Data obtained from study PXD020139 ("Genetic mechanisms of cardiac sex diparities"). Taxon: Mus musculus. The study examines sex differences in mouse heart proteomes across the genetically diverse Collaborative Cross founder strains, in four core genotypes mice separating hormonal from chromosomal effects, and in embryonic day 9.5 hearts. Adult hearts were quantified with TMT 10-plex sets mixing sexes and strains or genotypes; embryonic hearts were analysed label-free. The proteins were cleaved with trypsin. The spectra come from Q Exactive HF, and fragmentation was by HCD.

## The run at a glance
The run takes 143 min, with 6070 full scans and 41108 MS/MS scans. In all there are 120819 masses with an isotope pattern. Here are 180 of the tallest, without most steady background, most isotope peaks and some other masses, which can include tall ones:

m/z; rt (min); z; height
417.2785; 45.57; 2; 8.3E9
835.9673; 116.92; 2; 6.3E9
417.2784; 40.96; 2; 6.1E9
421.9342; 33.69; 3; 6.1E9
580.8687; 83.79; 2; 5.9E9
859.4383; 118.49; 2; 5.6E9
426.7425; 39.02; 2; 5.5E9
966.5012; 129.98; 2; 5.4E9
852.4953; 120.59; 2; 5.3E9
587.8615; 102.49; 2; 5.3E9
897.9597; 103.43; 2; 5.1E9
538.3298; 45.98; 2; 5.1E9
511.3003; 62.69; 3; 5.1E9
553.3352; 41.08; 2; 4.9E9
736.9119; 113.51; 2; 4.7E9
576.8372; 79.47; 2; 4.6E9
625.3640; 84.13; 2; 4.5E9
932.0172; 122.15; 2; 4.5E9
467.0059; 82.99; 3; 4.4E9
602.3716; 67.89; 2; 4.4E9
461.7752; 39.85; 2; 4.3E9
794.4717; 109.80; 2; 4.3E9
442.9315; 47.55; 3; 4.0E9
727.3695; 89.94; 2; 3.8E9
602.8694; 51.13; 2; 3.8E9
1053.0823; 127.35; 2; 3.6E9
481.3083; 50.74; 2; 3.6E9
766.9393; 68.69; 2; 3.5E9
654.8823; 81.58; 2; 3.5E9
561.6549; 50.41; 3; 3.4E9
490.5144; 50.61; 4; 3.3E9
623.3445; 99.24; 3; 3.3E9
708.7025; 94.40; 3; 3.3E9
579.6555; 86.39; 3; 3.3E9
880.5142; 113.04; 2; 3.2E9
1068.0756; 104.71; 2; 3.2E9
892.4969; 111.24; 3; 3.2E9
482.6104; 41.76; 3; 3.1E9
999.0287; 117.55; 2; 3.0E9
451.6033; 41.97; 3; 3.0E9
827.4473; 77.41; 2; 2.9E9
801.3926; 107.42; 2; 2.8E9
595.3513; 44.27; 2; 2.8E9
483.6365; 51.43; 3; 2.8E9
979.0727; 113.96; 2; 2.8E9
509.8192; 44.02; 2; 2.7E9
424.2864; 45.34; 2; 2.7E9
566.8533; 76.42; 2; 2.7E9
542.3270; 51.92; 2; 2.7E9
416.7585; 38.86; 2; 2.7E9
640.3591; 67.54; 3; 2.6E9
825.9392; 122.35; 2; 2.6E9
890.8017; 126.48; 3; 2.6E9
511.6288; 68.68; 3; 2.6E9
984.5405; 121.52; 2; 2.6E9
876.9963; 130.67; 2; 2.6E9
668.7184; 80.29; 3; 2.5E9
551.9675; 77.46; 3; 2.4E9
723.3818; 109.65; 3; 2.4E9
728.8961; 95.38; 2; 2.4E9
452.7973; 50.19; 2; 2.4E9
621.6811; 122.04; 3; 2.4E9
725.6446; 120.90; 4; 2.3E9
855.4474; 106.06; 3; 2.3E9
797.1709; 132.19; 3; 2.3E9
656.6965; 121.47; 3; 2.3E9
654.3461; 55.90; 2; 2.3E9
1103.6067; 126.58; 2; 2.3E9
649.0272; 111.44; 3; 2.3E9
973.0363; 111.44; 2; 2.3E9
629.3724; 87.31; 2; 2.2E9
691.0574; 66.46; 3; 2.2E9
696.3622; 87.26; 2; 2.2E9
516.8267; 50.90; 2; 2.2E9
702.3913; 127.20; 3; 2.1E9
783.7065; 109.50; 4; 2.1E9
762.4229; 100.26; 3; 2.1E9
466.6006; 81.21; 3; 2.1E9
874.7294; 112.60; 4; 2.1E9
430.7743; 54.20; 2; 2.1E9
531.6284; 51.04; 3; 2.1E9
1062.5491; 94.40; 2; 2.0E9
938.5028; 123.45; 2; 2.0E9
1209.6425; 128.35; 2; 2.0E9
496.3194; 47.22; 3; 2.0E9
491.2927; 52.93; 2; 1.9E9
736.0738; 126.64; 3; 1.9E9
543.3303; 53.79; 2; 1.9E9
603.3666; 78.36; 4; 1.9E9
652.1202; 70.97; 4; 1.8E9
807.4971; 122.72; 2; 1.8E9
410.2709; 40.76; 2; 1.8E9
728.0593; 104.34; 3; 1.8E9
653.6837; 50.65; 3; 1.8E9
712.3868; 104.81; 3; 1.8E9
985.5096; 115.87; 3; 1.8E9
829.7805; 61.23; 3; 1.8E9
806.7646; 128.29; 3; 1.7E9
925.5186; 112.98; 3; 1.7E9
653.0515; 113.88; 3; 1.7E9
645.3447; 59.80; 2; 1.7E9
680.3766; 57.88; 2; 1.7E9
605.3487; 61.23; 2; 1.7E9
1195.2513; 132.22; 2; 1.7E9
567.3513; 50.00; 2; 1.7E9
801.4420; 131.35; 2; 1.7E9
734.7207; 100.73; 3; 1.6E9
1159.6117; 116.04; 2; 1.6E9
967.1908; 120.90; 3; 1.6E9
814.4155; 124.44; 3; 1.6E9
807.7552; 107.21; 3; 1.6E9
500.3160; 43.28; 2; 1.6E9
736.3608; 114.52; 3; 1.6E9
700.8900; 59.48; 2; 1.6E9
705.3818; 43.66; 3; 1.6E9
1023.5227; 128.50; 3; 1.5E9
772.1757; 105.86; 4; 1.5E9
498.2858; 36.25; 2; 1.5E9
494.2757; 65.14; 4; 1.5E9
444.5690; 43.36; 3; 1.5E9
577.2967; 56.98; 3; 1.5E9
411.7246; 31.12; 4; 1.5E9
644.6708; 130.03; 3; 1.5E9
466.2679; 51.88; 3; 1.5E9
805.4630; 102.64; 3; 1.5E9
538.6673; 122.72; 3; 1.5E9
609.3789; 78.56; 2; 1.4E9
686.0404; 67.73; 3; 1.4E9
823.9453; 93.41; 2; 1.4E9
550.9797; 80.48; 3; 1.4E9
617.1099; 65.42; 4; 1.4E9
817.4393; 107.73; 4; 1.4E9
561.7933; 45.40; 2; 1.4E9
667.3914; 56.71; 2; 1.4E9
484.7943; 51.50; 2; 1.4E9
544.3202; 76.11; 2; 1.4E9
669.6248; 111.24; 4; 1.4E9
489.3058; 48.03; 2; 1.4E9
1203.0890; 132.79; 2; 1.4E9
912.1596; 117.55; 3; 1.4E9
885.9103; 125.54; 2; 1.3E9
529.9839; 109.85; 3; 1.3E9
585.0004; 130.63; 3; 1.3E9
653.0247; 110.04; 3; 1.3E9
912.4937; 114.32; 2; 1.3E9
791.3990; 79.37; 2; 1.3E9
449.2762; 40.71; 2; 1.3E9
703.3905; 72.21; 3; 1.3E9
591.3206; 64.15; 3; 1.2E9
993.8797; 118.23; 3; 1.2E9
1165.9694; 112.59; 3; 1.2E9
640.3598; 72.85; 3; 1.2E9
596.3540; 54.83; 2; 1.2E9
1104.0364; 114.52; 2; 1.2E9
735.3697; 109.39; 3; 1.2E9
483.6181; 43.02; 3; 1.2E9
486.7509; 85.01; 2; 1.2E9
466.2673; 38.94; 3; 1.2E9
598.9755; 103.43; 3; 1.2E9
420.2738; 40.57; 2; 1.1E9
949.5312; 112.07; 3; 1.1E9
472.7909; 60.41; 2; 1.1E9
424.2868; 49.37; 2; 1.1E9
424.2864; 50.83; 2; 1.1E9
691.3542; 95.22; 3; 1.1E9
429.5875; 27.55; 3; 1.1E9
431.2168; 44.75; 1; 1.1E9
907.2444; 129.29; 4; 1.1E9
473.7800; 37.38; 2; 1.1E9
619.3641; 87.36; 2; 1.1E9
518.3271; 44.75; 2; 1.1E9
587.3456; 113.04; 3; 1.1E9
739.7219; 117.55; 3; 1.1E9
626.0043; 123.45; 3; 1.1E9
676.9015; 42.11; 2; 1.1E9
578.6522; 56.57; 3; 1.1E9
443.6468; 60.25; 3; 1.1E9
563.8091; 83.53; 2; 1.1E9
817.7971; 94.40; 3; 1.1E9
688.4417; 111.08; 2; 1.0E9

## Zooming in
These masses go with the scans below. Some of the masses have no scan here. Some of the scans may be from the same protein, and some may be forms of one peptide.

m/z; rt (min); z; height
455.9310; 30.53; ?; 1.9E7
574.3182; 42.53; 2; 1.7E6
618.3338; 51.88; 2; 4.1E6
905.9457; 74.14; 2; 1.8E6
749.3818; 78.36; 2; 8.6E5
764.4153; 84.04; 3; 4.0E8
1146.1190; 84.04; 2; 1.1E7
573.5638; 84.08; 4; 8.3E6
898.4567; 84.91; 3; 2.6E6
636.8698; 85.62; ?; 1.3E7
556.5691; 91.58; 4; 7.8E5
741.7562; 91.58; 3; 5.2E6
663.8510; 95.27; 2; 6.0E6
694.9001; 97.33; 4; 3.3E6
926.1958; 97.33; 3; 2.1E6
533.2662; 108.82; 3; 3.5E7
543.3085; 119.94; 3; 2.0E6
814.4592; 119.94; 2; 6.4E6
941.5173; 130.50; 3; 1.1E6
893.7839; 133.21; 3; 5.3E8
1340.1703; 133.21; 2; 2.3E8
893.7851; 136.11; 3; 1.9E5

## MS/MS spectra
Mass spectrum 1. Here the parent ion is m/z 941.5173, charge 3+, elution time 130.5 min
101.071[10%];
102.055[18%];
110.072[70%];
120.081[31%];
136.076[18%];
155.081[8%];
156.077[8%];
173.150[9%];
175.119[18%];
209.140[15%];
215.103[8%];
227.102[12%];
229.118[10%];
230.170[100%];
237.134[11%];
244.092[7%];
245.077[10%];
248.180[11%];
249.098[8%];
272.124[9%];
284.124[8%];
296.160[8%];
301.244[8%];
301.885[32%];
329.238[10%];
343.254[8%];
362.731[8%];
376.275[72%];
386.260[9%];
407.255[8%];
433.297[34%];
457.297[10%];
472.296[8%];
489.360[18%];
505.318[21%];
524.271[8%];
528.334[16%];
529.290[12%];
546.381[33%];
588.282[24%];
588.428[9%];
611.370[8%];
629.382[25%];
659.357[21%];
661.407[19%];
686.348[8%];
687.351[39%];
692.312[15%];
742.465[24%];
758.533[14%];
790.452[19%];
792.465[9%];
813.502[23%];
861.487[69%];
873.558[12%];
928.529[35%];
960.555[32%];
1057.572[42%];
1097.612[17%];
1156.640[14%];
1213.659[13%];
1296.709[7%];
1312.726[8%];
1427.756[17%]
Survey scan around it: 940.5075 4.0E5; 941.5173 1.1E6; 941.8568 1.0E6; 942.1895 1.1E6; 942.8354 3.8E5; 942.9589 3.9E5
Matched peaks:
101.071  Imm-Q
102.055  Imm-E
110.072  Imm-H
209.140  int. HV-CO
215.103  int. VD
229.118  int. EV
230.170  cleaved tag
237.134  int. HV
245.077  int. DE
272.124  int. GVD
301.244  a1
329.238  b1
376.275  y1
386.260  b2
433.297  y2
457.297  b3
528.334  b4
546.381  y3
611.370  b5-H2O
629.382  b5
661.407  y4
742.465  b6
790.452  y5
813.502  b7
861.487  y6
928.529  b8
960.555  y7
1057.572  b9
1097.612  y8
1156.640  b10
1213.659  b11
1296.709  y10
1312.726  b12
1427.756  b13
Leading candidate: [+229.1629]-VGAATLADEVGVDVAQHVAEDLGK[+229.1629]
Confidence: 99%

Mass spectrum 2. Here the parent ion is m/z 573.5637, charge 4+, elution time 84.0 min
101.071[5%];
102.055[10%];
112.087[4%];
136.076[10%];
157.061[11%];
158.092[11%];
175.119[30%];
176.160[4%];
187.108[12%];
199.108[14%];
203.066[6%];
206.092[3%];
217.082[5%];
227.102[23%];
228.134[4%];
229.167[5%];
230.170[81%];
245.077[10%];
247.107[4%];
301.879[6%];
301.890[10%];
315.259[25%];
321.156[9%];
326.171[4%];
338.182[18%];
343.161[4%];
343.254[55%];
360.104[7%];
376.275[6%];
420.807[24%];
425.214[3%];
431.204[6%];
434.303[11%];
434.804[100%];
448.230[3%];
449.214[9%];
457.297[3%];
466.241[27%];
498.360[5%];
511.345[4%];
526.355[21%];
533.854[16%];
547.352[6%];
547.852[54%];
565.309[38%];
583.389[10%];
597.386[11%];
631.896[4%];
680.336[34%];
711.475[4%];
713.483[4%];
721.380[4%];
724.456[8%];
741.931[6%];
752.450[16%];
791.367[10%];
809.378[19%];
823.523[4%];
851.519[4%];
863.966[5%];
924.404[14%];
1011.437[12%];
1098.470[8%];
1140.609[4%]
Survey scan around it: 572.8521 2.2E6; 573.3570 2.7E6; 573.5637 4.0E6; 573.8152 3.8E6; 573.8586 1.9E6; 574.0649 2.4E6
Matched peaks:
101.071  Imm-Q
102.055  Imm-E
112.087  Imm-R-NH3
136.076  Imm-Y
158.092  y1-NH3
175.119  y1
187.108  int. VS
199.108  int. PE-CO
203.066  int. SD
217.082  int. DE-CO
227.102  int. PE
228.134  int. VQ
230.170  cleaved tag
245.077  int. DE
315.259  a1
321.156  y2-NH3
326.171  int. PEV
338.182  y2
343.161  int. DVQ
343.254  b1
360.104  int. DED
434.804  b4(2+)
448.230  y3-H2O
449.214  y3-NH3
466.241  y3
511.345  b3
526.355  int. PAK[+229.1629]
547.852  b6(2+)
565.309  y4
597.386  b7(2+)
631.896  b8-H2O(2+)
680.336  y5
741.931  b10(2+)
752.450  int. PAK[+229.1629]PE
791.367  y6-H2O
809.378  y6
851.519  int. PAK[+229.1629]PEV
863.966  b12(2+)
924.404  y7
1011.437  y8
1098.470  y9
Leading candidate: [+229.1629]-LPAK[+229.1629]PEVSSDEDVQYR
Confidence: 99%

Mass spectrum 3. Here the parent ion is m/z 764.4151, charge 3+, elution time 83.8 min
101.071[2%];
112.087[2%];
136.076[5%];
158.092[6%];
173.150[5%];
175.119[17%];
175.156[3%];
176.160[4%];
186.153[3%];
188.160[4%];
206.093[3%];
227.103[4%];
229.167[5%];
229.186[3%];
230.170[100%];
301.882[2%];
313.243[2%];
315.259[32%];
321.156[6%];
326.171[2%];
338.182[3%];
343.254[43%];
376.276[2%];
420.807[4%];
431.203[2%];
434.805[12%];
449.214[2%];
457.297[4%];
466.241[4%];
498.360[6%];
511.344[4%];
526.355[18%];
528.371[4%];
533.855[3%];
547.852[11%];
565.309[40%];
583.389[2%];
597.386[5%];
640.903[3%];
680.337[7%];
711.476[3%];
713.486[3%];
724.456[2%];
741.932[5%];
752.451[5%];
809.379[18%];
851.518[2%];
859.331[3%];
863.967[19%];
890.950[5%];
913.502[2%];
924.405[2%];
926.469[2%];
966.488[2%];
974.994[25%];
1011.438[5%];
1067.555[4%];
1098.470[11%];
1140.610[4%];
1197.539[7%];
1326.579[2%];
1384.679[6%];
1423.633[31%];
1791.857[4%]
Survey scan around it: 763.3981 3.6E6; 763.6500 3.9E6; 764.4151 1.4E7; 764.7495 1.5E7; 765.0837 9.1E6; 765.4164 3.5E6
Same neutral mass as scan 2, at another charge and at about the same time. Recurring here: scan 2's y2, y3, y4, y5, y6, y7, y8 and y9.
Matched peaks:
101.071  Imm-Q
112.087  Imm-R-NH3
136.076  Imm-Y
158.092  y1-NH3
175.119  y1
227.103  int. PE
230.170  cleaved tag
315.259  a1
321.156  y2-NH3
326.171  int. PEV
338.182  y2
343.254  b1
434.805  b4(2+)
449.214  y3-NH3
466.241  y3
511.344  b3
526.355  int. PAK[+229.1629]
547.852  b6(2+)
565.309  y4
597.386  b7(2+)
640.903  b8(2+)
680.337  y5
741.932  b10(2+)
752.451  int. PAK[+229.1629]PE
809.379  y6
851.518  int. PAK[+229.1629]PEV
863.967  b12(2+)
890.950  y13(2+)
913.502  b13(2+)
924.405  y7
926.469  y14(2+)
966.488  y15-NH3(2+)
974.994  y15(2+)
1011.438  y8
1098.470  y9
1197.539  y10
1326.579  y11
1423.633  y12
Leading candidate: [+229.1629]-LPAK[+229.1629]PEVSSDEDVQYR
Confidence: 99%

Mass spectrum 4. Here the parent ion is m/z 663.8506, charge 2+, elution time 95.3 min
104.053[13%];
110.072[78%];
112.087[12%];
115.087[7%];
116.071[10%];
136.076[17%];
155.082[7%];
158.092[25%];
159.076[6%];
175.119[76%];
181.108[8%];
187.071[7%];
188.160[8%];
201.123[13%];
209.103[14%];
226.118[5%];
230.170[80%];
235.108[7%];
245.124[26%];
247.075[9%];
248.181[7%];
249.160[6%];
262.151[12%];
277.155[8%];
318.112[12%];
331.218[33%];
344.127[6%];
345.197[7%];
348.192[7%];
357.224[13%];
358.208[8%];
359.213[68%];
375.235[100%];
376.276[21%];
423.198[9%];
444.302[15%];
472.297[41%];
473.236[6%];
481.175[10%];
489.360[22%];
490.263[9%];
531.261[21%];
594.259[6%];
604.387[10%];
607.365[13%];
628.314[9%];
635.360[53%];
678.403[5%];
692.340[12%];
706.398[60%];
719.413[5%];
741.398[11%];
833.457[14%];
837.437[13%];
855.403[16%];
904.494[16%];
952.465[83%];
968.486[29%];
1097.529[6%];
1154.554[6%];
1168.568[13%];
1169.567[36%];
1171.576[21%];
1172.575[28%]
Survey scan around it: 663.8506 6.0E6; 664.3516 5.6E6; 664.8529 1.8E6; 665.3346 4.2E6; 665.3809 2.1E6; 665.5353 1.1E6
Matched peaks:
104.053  Imm-M
112.087  Imm-R-NH3
136.076  Imm-Y
158.092  y1-NH3
175.119  y1
201.123  int. IS
230.170  cleaved tag
235.108  int. YA
245.124  y2-NH3
247.075  int. MD
249.160  int. LY-CO
262.151  y2
277.155  int. LY
318.112  int. AMD
331.218  a1
348.192  int. LYA
357.224  y3-H2O
358.208  y3-NH3
359.213  b1
375.235  y3
444.302  a2
472.297  b2
473.236  y4-NH3
481.175  int. YAMD
490.263  y4
607.365  a3
635.360  b3
678.403  a4
692.340  y6
706.398  b4
837.437  b5
855.403  y7
952.465  b6
968.486  y8
Leading candidate: [+229.1629]-ELYAMDISR
Confidence: 99%

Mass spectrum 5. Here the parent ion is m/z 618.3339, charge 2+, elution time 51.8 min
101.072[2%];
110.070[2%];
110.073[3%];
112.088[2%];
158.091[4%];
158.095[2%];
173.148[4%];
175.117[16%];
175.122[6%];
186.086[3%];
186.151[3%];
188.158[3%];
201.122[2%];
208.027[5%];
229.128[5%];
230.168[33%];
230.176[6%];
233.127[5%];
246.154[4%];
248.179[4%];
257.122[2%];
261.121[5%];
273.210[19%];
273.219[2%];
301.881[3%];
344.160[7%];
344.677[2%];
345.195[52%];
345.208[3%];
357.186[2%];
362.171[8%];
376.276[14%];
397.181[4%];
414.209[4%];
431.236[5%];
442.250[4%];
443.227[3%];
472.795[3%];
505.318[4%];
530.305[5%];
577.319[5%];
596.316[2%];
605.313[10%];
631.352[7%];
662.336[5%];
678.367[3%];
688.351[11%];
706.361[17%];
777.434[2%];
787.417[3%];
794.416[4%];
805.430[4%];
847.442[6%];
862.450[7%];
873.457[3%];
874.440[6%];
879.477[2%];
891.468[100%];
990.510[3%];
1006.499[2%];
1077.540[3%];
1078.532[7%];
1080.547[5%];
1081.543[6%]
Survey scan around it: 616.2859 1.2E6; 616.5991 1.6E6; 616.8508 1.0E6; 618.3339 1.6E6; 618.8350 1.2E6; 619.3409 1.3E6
Matched peaks:
101.072  Imm-Q
112.088  Imm-R-NH3
158.091  y1-NH3
175.117  y1
186.086  int. GQ
201.122  int. TV
229.128  y2-NH3
230.168  cleaved tag
233.127  int. PY-CO
246.154  y2
257.122  int. GQA
261.121  int. PY
344.160  int. PYT-H2O
345.195  b1
357.186  y3-NH3
362.171  int. PYT
414.209  y4-NH3
431.236  y4
442.250  b2
530.305  y5
577.319  a3
605.313  b3
631.352  y6
678.367  a4
688.351  b4-H2O
706.361  b4
777.434  a5
787.417  b5-H2O
794.416  y7
805.430  b5
862.450  b6
873.457  y8-H2O
874.440  y8-NH3
891.468  y8
990.510  b7
Leading candidate: [+229.1629]-DPYTVGQAR
Confidence: 99%

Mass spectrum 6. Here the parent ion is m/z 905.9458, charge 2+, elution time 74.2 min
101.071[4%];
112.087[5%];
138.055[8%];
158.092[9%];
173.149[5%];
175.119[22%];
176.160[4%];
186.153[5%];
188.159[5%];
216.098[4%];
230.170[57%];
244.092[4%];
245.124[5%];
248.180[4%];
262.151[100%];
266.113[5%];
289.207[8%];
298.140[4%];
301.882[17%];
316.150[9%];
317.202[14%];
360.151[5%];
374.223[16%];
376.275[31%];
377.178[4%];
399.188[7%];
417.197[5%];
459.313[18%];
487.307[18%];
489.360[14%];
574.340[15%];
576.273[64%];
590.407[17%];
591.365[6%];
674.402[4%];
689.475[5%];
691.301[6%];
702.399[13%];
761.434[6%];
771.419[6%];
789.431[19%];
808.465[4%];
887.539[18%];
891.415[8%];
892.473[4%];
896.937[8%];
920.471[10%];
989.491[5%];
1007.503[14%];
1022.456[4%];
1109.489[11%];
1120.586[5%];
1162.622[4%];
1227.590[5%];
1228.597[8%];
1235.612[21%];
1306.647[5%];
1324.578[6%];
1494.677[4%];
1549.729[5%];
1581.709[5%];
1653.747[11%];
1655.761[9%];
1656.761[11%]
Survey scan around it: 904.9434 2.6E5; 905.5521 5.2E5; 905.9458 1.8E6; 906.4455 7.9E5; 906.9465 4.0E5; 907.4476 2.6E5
Matched peaks:
101.071  Imm-Q
112.087  Imm-R-NH3
158.092  y1-NH3
175.119  y1
216.098  int. SQ
230.170  cleaved tag
244.092  int. QD
245.124  y2-NH3
262.151  y2
289.207  a1
298.140  int. SID-H2O
316.150  int. SID
317.202  b1
360.151  y3-NH3
374.223  b2
377.178  y3
459.313  a3
487.307  b3
574.340  b4
576.273  y5
674.402  a5
691.301  y6
702.399  b5
761.434  a6
771.419  b6-H2O
789.431  b6
891.415  y8
892.473  a7
896.937  precursor-H2O(2+)
920.471  b7
989.491  b8-H2O
1007.503  b8
1022.456  y9
1109.489  y10
1120.586  b9
1235.612  b10
1306.647  b11
1324.578  y12
1494.677  y14
1549.729  b13
Leading candidate: [+229.1629]-SGLSQSMSIDAQDSR
Confidence: 99%

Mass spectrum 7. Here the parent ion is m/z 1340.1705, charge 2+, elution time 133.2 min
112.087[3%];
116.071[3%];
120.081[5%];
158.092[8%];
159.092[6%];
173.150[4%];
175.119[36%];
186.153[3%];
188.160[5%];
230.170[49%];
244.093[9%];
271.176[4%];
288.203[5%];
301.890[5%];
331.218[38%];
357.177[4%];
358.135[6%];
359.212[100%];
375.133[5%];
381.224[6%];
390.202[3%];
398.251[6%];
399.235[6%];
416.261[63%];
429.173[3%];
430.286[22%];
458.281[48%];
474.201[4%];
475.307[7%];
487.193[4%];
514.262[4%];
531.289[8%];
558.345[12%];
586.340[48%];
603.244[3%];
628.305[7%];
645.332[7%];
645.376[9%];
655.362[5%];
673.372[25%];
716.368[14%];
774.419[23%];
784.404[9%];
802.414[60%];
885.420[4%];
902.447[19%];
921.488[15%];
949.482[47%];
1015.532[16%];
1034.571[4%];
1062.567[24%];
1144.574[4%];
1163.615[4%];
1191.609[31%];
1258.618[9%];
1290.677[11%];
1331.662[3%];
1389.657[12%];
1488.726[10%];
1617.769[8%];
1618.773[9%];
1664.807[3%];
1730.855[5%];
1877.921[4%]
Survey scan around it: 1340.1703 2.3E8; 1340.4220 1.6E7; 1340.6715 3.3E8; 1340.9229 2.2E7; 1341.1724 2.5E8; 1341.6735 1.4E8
Matched peaks:
112.087  Imm-R-NH3
120.081  Imm-F
158.092  y1-NH3
159.092  Imm-W
175.119  y1
230.170  cleaved tag
244.093  int. NE
271.176  y2-NH3
288.203  y2
331.218  a1
357.177  int. NEI
358.135  int. NDQ
359.212  b1
375.133  int. MNE
390.202  int. EFI
398.251  y3-H2O
399.235  y3-NH3
416.261  y3
429.173  int. ANDQ
430.286  a2
458.281  b2
474.201  int. EVMN
487.193  int. WAND
514.262  y4-NH3
531.289  y4
558.345  a3
586.340  b3
628.305  y5-NH3
645.332  y5
645.376  a4
655.362  b4-H2O
673.372  b4
716.368  y6
774.419  a5
784.404  b5-H2O
802.414  b5
885.420  y7-NH3
902.447  y7
921.488  a6
949.482  b6
1015.532  y8
1034.571  a7
1062.567  b7
1144.574  y9
1163.615  a8
1191.609  b8
1258.618  y10
1290.677  b9
1331.662  precursor-NH3(2+)
1389.657  y11
1488.726  y12
1617.769  y13
1618.773  y13 iso1
1664.807  b12
1730.855  y14
1877.921  y15
Leading candidate: [+229.1629]-EVQSEFIEVMNEIWANDQIR
Confidence: 99%

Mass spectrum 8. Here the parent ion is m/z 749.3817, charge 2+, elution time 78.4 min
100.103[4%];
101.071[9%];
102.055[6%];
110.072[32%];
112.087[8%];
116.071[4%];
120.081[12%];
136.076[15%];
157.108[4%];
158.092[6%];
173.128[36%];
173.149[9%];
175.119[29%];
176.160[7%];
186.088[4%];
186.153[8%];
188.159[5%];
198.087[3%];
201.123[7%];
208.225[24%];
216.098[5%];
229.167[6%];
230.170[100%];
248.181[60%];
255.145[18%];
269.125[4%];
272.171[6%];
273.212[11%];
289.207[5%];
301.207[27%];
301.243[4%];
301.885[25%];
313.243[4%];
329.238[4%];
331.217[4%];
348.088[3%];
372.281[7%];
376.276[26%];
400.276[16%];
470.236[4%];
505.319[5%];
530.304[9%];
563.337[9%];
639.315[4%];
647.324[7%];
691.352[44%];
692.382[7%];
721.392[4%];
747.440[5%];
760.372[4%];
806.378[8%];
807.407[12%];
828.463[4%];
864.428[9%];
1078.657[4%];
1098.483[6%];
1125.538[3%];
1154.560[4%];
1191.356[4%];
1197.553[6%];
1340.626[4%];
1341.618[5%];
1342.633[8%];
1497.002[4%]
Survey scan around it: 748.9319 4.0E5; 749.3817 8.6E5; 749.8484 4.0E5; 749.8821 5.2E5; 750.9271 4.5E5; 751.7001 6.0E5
Matched peaks:
102.055  Imm-E
112.087  Imm-R-NH3
120.081  Imm-F
136.076  Imm-Y
157.108  y1-H2O
158.092  y1-NH3
175.119  y1
230.170  cleaved tag
255.145  y2-NH3
272.171  y2
273.212  a1
301.207  b1
372.281  a2
400.276  b2
470.236  y4-NH3
563.337  b3
691.352  y6
692.382  b4
806.378  y7
807.407  b5
864.428  b6
1098.483  y9
1125.538  b8
1197.553  y10
Leading candidate: [+229.1629]-AVYEN[+0.9840]GFNTPR
Confidence: 99%

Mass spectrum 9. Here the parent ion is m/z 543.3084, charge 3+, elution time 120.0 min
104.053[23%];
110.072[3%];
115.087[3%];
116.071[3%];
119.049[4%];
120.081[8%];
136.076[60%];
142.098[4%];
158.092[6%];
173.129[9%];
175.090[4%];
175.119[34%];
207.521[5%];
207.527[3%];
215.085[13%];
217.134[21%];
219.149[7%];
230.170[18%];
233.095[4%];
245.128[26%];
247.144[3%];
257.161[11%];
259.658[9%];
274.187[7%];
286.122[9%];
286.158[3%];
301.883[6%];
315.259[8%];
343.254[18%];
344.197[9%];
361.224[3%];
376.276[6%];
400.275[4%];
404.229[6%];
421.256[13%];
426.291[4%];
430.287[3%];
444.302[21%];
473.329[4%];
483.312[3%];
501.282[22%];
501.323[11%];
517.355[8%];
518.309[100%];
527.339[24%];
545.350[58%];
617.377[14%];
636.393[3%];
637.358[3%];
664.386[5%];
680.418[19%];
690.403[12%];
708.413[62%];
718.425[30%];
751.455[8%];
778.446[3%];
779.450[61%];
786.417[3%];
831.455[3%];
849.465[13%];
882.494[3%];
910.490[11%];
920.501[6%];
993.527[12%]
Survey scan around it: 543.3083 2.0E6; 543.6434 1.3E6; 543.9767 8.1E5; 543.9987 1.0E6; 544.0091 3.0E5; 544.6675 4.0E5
Matched peaks:
104.053  Imm-M
120.081  Imm-F
136.076  Imm-Y
158.092  y1-NH3
175.119  y1
215.085  int. MT-H2O
217.134  int. PF-CO
219.149  int. FV-CO
230.170  cleaved tag
233.095  int. MT
245.128  int. PF
247.144  int. FV
257.161  y2-NH3
259.658  y4(2+)
274.187  y2
315.259  a1
343.254  b1
344.197  int. VPF
404.229  y3-NH3
421.256  y3
426.291  b2-H2O
444.302  b2
501.282  y4-NH3
517.355  a3
518.309  y4
527.339  b3-H2O
545.350  b3
617.377  y5
680.418  a4
690.403  b4-H2O
708.413  b4
718.425  y6
751.455  a5
779.450  b5
831.455  y7-H2O
849.465  y7
882.494  a6
910.490  b6
920.501  y8
993.527  b7-H2O
Leading candidate: [+229.1629]-LTTYAMTVPFVR
Confidence: 99%

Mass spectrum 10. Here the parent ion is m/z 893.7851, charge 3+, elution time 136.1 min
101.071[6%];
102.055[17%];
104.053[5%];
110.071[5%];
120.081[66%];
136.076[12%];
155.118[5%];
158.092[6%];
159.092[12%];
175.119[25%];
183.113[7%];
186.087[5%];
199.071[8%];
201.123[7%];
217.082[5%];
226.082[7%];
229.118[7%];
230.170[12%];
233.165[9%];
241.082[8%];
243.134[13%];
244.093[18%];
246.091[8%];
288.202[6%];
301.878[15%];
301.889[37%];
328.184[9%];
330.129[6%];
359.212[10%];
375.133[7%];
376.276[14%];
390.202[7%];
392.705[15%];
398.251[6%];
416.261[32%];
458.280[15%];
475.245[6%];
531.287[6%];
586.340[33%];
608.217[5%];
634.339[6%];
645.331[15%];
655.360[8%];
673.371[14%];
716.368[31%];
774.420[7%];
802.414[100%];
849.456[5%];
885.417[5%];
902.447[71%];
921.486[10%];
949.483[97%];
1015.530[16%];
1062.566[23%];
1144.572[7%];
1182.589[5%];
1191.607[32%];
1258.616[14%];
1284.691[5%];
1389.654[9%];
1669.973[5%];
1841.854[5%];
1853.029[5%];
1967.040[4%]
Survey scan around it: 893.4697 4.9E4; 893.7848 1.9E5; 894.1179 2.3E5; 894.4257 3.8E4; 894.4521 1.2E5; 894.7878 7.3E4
The same neutral mass as scan 7, at another charge, but 3 min later. The peaks in common include scan 7's y4, y5, y6, y7, y8, y9, y10 and y11.
Matched peaks:
101.071  Imm-Q
102.055  Imm-E
104.053  Imm-M
120.081  Imm-F
158.092  y1-NH3
159.092  Imm-W
175.119  y1
186.087  int. AN
199.071  int. SE-H2O
201.123  int. EV-CO
217.082  int. SE
226.082  int. NE-H2O
229.118  int. EV
230.170  cleaved tag
243.134  int. IE
244.093  int. NE
246.091  int. MN
288.202  y2
359.212  b1
375.133  int. MNE
390.202  int. EFI
398.251  y3-H2O
416.261  y3
458.280  b2
531.287  y4
586.340  b3
645.331  y5
655.360  b4-H2O
673.371  b4
716.368  y6
774.420  a5
802.414  b5
885.417  y7-NH3
902.447  y7
921.486  a6
949.483  b6
1015.530  y8
1062.566  b7
1144.572  y9
1191.607  b8
1258.616  y10
1389.654  y11
Leading candidate: [+229.1629]-EVQSEFIEVMNEIWANDQIR
Confidence: 99%

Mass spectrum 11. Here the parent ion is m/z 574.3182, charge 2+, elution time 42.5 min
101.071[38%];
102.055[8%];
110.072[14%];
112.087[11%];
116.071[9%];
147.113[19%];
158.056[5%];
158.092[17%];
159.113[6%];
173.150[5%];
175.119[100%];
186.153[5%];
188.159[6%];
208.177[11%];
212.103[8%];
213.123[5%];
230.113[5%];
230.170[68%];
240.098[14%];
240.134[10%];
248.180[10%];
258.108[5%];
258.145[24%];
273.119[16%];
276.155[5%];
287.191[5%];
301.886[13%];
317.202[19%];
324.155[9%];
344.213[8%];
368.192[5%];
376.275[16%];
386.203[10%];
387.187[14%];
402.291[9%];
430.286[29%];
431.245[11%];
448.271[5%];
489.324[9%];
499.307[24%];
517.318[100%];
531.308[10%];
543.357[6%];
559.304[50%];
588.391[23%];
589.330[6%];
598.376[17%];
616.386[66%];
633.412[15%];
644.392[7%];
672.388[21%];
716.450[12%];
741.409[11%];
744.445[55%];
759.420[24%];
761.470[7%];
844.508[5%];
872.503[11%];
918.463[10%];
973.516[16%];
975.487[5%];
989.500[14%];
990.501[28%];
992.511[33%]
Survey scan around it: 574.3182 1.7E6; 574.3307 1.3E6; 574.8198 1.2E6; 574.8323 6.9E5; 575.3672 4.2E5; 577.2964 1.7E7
Matched peaks:
101.071  Imm-Q
112.087  Imm-R-NH3
158.092  y1-NH3
175.119  y1
230.113  y4-NH3(2+)
230.170  cleaved tag
273.119  y2-NH3
287.191  b1
344.213  b2
386.203  int. GSQL
431.245  b3
531.308  a4
559.304  b4
589.330  y5
644.392  a5
672.388  b5
741.409  b6-H2O
759.420  b6
973.516  b8
Leading candidate: [+229.1629]-GGSQLSVDR
Confidence: 99%

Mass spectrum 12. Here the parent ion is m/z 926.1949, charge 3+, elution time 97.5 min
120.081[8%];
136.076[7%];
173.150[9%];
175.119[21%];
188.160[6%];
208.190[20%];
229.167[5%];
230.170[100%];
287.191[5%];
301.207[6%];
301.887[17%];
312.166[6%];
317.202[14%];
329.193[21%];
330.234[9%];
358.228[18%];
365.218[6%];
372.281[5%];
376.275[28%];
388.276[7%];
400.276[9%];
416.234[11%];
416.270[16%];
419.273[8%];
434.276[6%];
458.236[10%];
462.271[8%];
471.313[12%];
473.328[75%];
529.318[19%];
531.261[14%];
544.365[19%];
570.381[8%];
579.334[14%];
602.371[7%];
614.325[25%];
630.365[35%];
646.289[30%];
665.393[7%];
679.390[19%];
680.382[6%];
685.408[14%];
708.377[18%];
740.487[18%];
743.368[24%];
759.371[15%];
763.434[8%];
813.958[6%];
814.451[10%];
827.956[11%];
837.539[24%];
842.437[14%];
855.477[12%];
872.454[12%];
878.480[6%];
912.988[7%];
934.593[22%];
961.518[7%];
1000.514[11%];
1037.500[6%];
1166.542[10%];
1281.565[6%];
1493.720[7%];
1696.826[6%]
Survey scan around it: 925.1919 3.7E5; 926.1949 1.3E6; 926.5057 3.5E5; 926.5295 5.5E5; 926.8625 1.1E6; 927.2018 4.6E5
Matched peaks:
230.170  cleaved tag
301.207  b1
365.218  int. PPVA
376.275  y1
416.234  b2
419.273  y6(2+)
462.271  int. PPPVA
473.328  y2
531.261  b3
544.365  y3
646.289  b4
679.390  b8(2+)
740.487  y5
759.371  b5
763.434  b10(2+)
827.956  b11(2+)
837.539  y6
872.454  b6
878.480  b12(2+)
912.988  b13-H2O(2+)
934.593  y7
961.518  b14-H2O(2+)
1000.514  b7
Leading candidate: [+229.1629]-ADDDIIQK[+229.1629]PAETSPPPVAPK[+229.1629]
Confidence: 99%

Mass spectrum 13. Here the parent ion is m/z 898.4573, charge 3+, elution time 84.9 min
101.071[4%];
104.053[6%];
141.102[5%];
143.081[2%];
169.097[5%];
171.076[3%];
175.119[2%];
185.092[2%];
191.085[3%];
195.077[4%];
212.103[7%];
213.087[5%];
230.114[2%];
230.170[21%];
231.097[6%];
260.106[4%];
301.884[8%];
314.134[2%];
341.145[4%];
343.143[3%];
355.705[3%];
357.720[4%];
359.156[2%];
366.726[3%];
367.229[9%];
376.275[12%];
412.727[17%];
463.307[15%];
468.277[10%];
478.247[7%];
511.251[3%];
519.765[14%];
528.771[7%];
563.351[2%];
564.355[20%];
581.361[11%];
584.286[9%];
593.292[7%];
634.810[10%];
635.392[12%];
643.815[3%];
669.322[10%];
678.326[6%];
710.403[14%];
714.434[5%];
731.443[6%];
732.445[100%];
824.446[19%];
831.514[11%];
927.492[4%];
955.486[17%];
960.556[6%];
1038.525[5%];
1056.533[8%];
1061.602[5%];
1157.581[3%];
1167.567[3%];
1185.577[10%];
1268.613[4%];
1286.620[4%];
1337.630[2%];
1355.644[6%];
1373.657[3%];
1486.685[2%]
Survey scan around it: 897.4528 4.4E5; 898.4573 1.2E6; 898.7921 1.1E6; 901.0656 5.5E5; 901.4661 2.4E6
Matched peaks:
101.071  Imm-Q
104.053  Imm-M
141.102  int. PA-CO
169.097  int. PA
212.103  int. QT-H2O
213.087  int. TE-H2O
230.114  int. QT
230.170  cleaved tag
231.097  int. TE
260.106  int. MQ
341.145  int. QTE-H2O
355.705  b4(2+)
357.720  y5-H2O(2+)
359.156  int. QTE
366.726  y5(2+)
367.229  b1
376.275  y1
412.727  b5(2+)
463.307  y2
468.277  b2
478.247  b6(2+)
519.765  b7-H2O(2+)
528.771  b7(2+)
563.351  b3-H2O
564.355  y3
581.361  b3
584.286  b8-H2O(2+)
593.292  b8(2+)
634.810  b9-H2O(2+)
635.392  y4
643.815  b9(2+)
678.326  b10-H2O(2+)
710.403  b4
714.434  y5-H2O
732.445  y5
824.446  b5
831.514  y6
927.492  a6
955.486  b6
960.556  y7
1038.525  b7-H2O
1056.533  b7
1061.602  y8
1157.581  a8
1167.567  b8-H2O
1185.577  b8
1268.613  b9-H2O
1286.620  b9
1355.644  b10-H2O
1373.657  b10
1486.685  b11-H2O
Leading candidate: [+229.1629]-HTIENMTETSMQTEVPATSK[+229.1629]
Confidence: 99%

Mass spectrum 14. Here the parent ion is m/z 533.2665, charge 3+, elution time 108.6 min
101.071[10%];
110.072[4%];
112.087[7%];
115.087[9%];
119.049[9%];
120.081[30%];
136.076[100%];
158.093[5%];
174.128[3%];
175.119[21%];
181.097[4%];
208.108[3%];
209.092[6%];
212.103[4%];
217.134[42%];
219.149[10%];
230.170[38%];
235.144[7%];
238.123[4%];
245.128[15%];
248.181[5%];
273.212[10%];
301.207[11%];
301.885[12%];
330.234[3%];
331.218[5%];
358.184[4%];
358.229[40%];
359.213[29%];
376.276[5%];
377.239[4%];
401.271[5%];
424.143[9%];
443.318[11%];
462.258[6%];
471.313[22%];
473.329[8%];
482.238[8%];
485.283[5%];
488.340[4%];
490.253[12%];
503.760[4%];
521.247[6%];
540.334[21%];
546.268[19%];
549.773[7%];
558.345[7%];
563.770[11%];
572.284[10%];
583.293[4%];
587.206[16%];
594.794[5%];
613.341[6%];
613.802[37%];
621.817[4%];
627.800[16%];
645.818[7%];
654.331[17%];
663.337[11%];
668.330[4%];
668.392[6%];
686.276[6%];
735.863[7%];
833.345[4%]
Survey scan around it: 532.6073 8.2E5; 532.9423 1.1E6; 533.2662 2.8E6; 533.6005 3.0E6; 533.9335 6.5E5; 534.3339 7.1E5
Matched peaks: none
Leading candidate: no reliable match

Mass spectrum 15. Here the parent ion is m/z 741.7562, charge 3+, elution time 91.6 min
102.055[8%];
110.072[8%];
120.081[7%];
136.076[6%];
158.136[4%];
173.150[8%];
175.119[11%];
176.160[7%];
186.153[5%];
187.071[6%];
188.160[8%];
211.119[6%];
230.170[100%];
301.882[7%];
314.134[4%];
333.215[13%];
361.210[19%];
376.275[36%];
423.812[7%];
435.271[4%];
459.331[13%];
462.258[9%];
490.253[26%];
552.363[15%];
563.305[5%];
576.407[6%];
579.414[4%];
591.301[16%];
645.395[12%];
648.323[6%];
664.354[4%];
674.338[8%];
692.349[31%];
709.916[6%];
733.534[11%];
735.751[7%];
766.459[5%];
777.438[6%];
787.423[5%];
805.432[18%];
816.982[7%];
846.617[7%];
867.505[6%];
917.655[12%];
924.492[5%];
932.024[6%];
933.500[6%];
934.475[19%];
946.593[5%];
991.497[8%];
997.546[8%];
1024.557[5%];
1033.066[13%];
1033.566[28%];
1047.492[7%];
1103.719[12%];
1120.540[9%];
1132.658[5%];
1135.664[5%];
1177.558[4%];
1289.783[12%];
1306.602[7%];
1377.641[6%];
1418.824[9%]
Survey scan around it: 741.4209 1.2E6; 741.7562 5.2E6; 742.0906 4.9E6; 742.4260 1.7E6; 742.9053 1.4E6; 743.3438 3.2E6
Matched peaks:
102.055  Imm-E
187.071  int. EG
230.170  cleaved tag
333.215  a1
361.210  b1
376.275  y1
423.812  y3(2+)
459.331  y4(2+)
462.258  a2
490.253  b2
552.363  y6(2+)
563.305  a3
591.301  b3
645.395  y8(2+)
664.354  a4
674.338  b4-H2O
692.349  b4
709.916  y9(2+)
733.534  y2
735.751  precursor-H2O(3+)
766.459  y10(2+)
777.438  a5
787.423  b5-H2O
805.432  b5
816.982  y11(2+)
846.617  y3
867.505  y12(2+)
917.655  y4
924.492  b13(2+)
932.024  y13(2+)
934.475  b6
991.497  b7
1103.719  y6
1120.540  b8
1177.558  b9
1289.783  y8
1306.602  b10
1377.641  b11
1418.824  y9
Leading candidate: [+229.1629]-METTIEGEGEALK[+229.1629]K[+229.1629]
Confidence: 99%

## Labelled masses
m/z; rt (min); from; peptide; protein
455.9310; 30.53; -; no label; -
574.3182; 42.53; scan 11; [+229.1629]-GGSQLSVDR; Pxdn
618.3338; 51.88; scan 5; [+229.1629]-DPYTVGQAR; Pxdn
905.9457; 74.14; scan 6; [+229.1629]-SGLSQSMSIDAQDSR; Cobll1
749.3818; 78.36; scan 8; [+229.1629]-AVYEN[+0.9840]GFNTPR; Pxdn
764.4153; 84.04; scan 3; [+229.1629]-LPAK[+229.1629]PEVSSDEDVQYR; Hadha
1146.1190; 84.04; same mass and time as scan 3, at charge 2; [+229.1629]-LPAK[+229.1629]PEVSSDEDVQYR; Hadha
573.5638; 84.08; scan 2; [+229.1629]-LPAK[+229.1629]PEVSSDEDVQYR; Hadha
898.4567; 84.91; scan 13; [+229.1629]-HTIENMTETSMQTEVPATSK[+229.1629]; Cobll1
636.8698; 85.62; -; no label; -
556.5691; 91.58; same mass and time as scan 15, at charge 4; [+229.1629]-METTIEGEGEALK[+229.1629]K[+229.1629]; Cobll1
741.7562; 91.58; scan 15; [+229.1629]-METTIEGEGEALK[+229.1629]K[+229.1629]; Cobll1
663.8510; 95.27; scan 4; [+229.1629]-ELYAMDISR; Cobll1
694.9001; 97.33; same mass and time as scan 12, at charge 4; [+229.1629]-ADDDIIQK[+229.1629]PAETSPPPVAPK[+229.1629]; Cobll1
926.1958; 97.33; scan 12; [+229.1629]-ADDDIIQK[+229.1629]PAETSPPPVAPK[+229.1629]; Cobll1
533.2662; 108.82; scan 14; no label; -
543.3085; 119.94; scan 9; [+229.1629]-LTTYAMTVPFVR; Hadha
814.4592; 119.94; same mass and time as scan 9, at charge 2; [+229.1629]-LTTYAMTVPFVR; Hadha
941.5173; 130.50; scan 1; [+229.1629]-VGAATLADEVGVDVAQHVAEDLGK[+229.1629]; Hadha
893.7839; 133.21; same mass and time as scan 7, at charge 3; [+229.1629]-EVQSEFIEVMNEIWANDQIR; Hadha
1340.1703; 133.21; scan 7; [+229.1629]-EVQSEFIEVMNEIWANDQIR; Hadha
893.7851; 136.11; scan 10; [+229.1629]-EVQSEFIEVMNEIWANDQIR; Hadha

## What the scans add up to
- Scans 1, 2, 3, 7, 9 and 10: 4 peptides of Trifunctional enzyme subunit alpha, mitochondrial (Hadha, Q8BMS1). These scans cover residues 67-86, 268-279, 582-605 and 661-676 of its 763 residues.
- Scans 4, 6, 12, 13 and 15: 5 peptides of Cordon-bleu protein-like 1 (Cobll1, Q3UMF0). These scans cover residues 256-264, 622-635, 851-870, 1016-1035 and 1259-1273 of its 1273 residues.
- Scans 5, 8 and 11: 3 peptides of Peroxidasin homolog (Pxdn, Q3UQ28). These scans cover residues 466-474, 663-671 and 766-776 of its 1475 residues.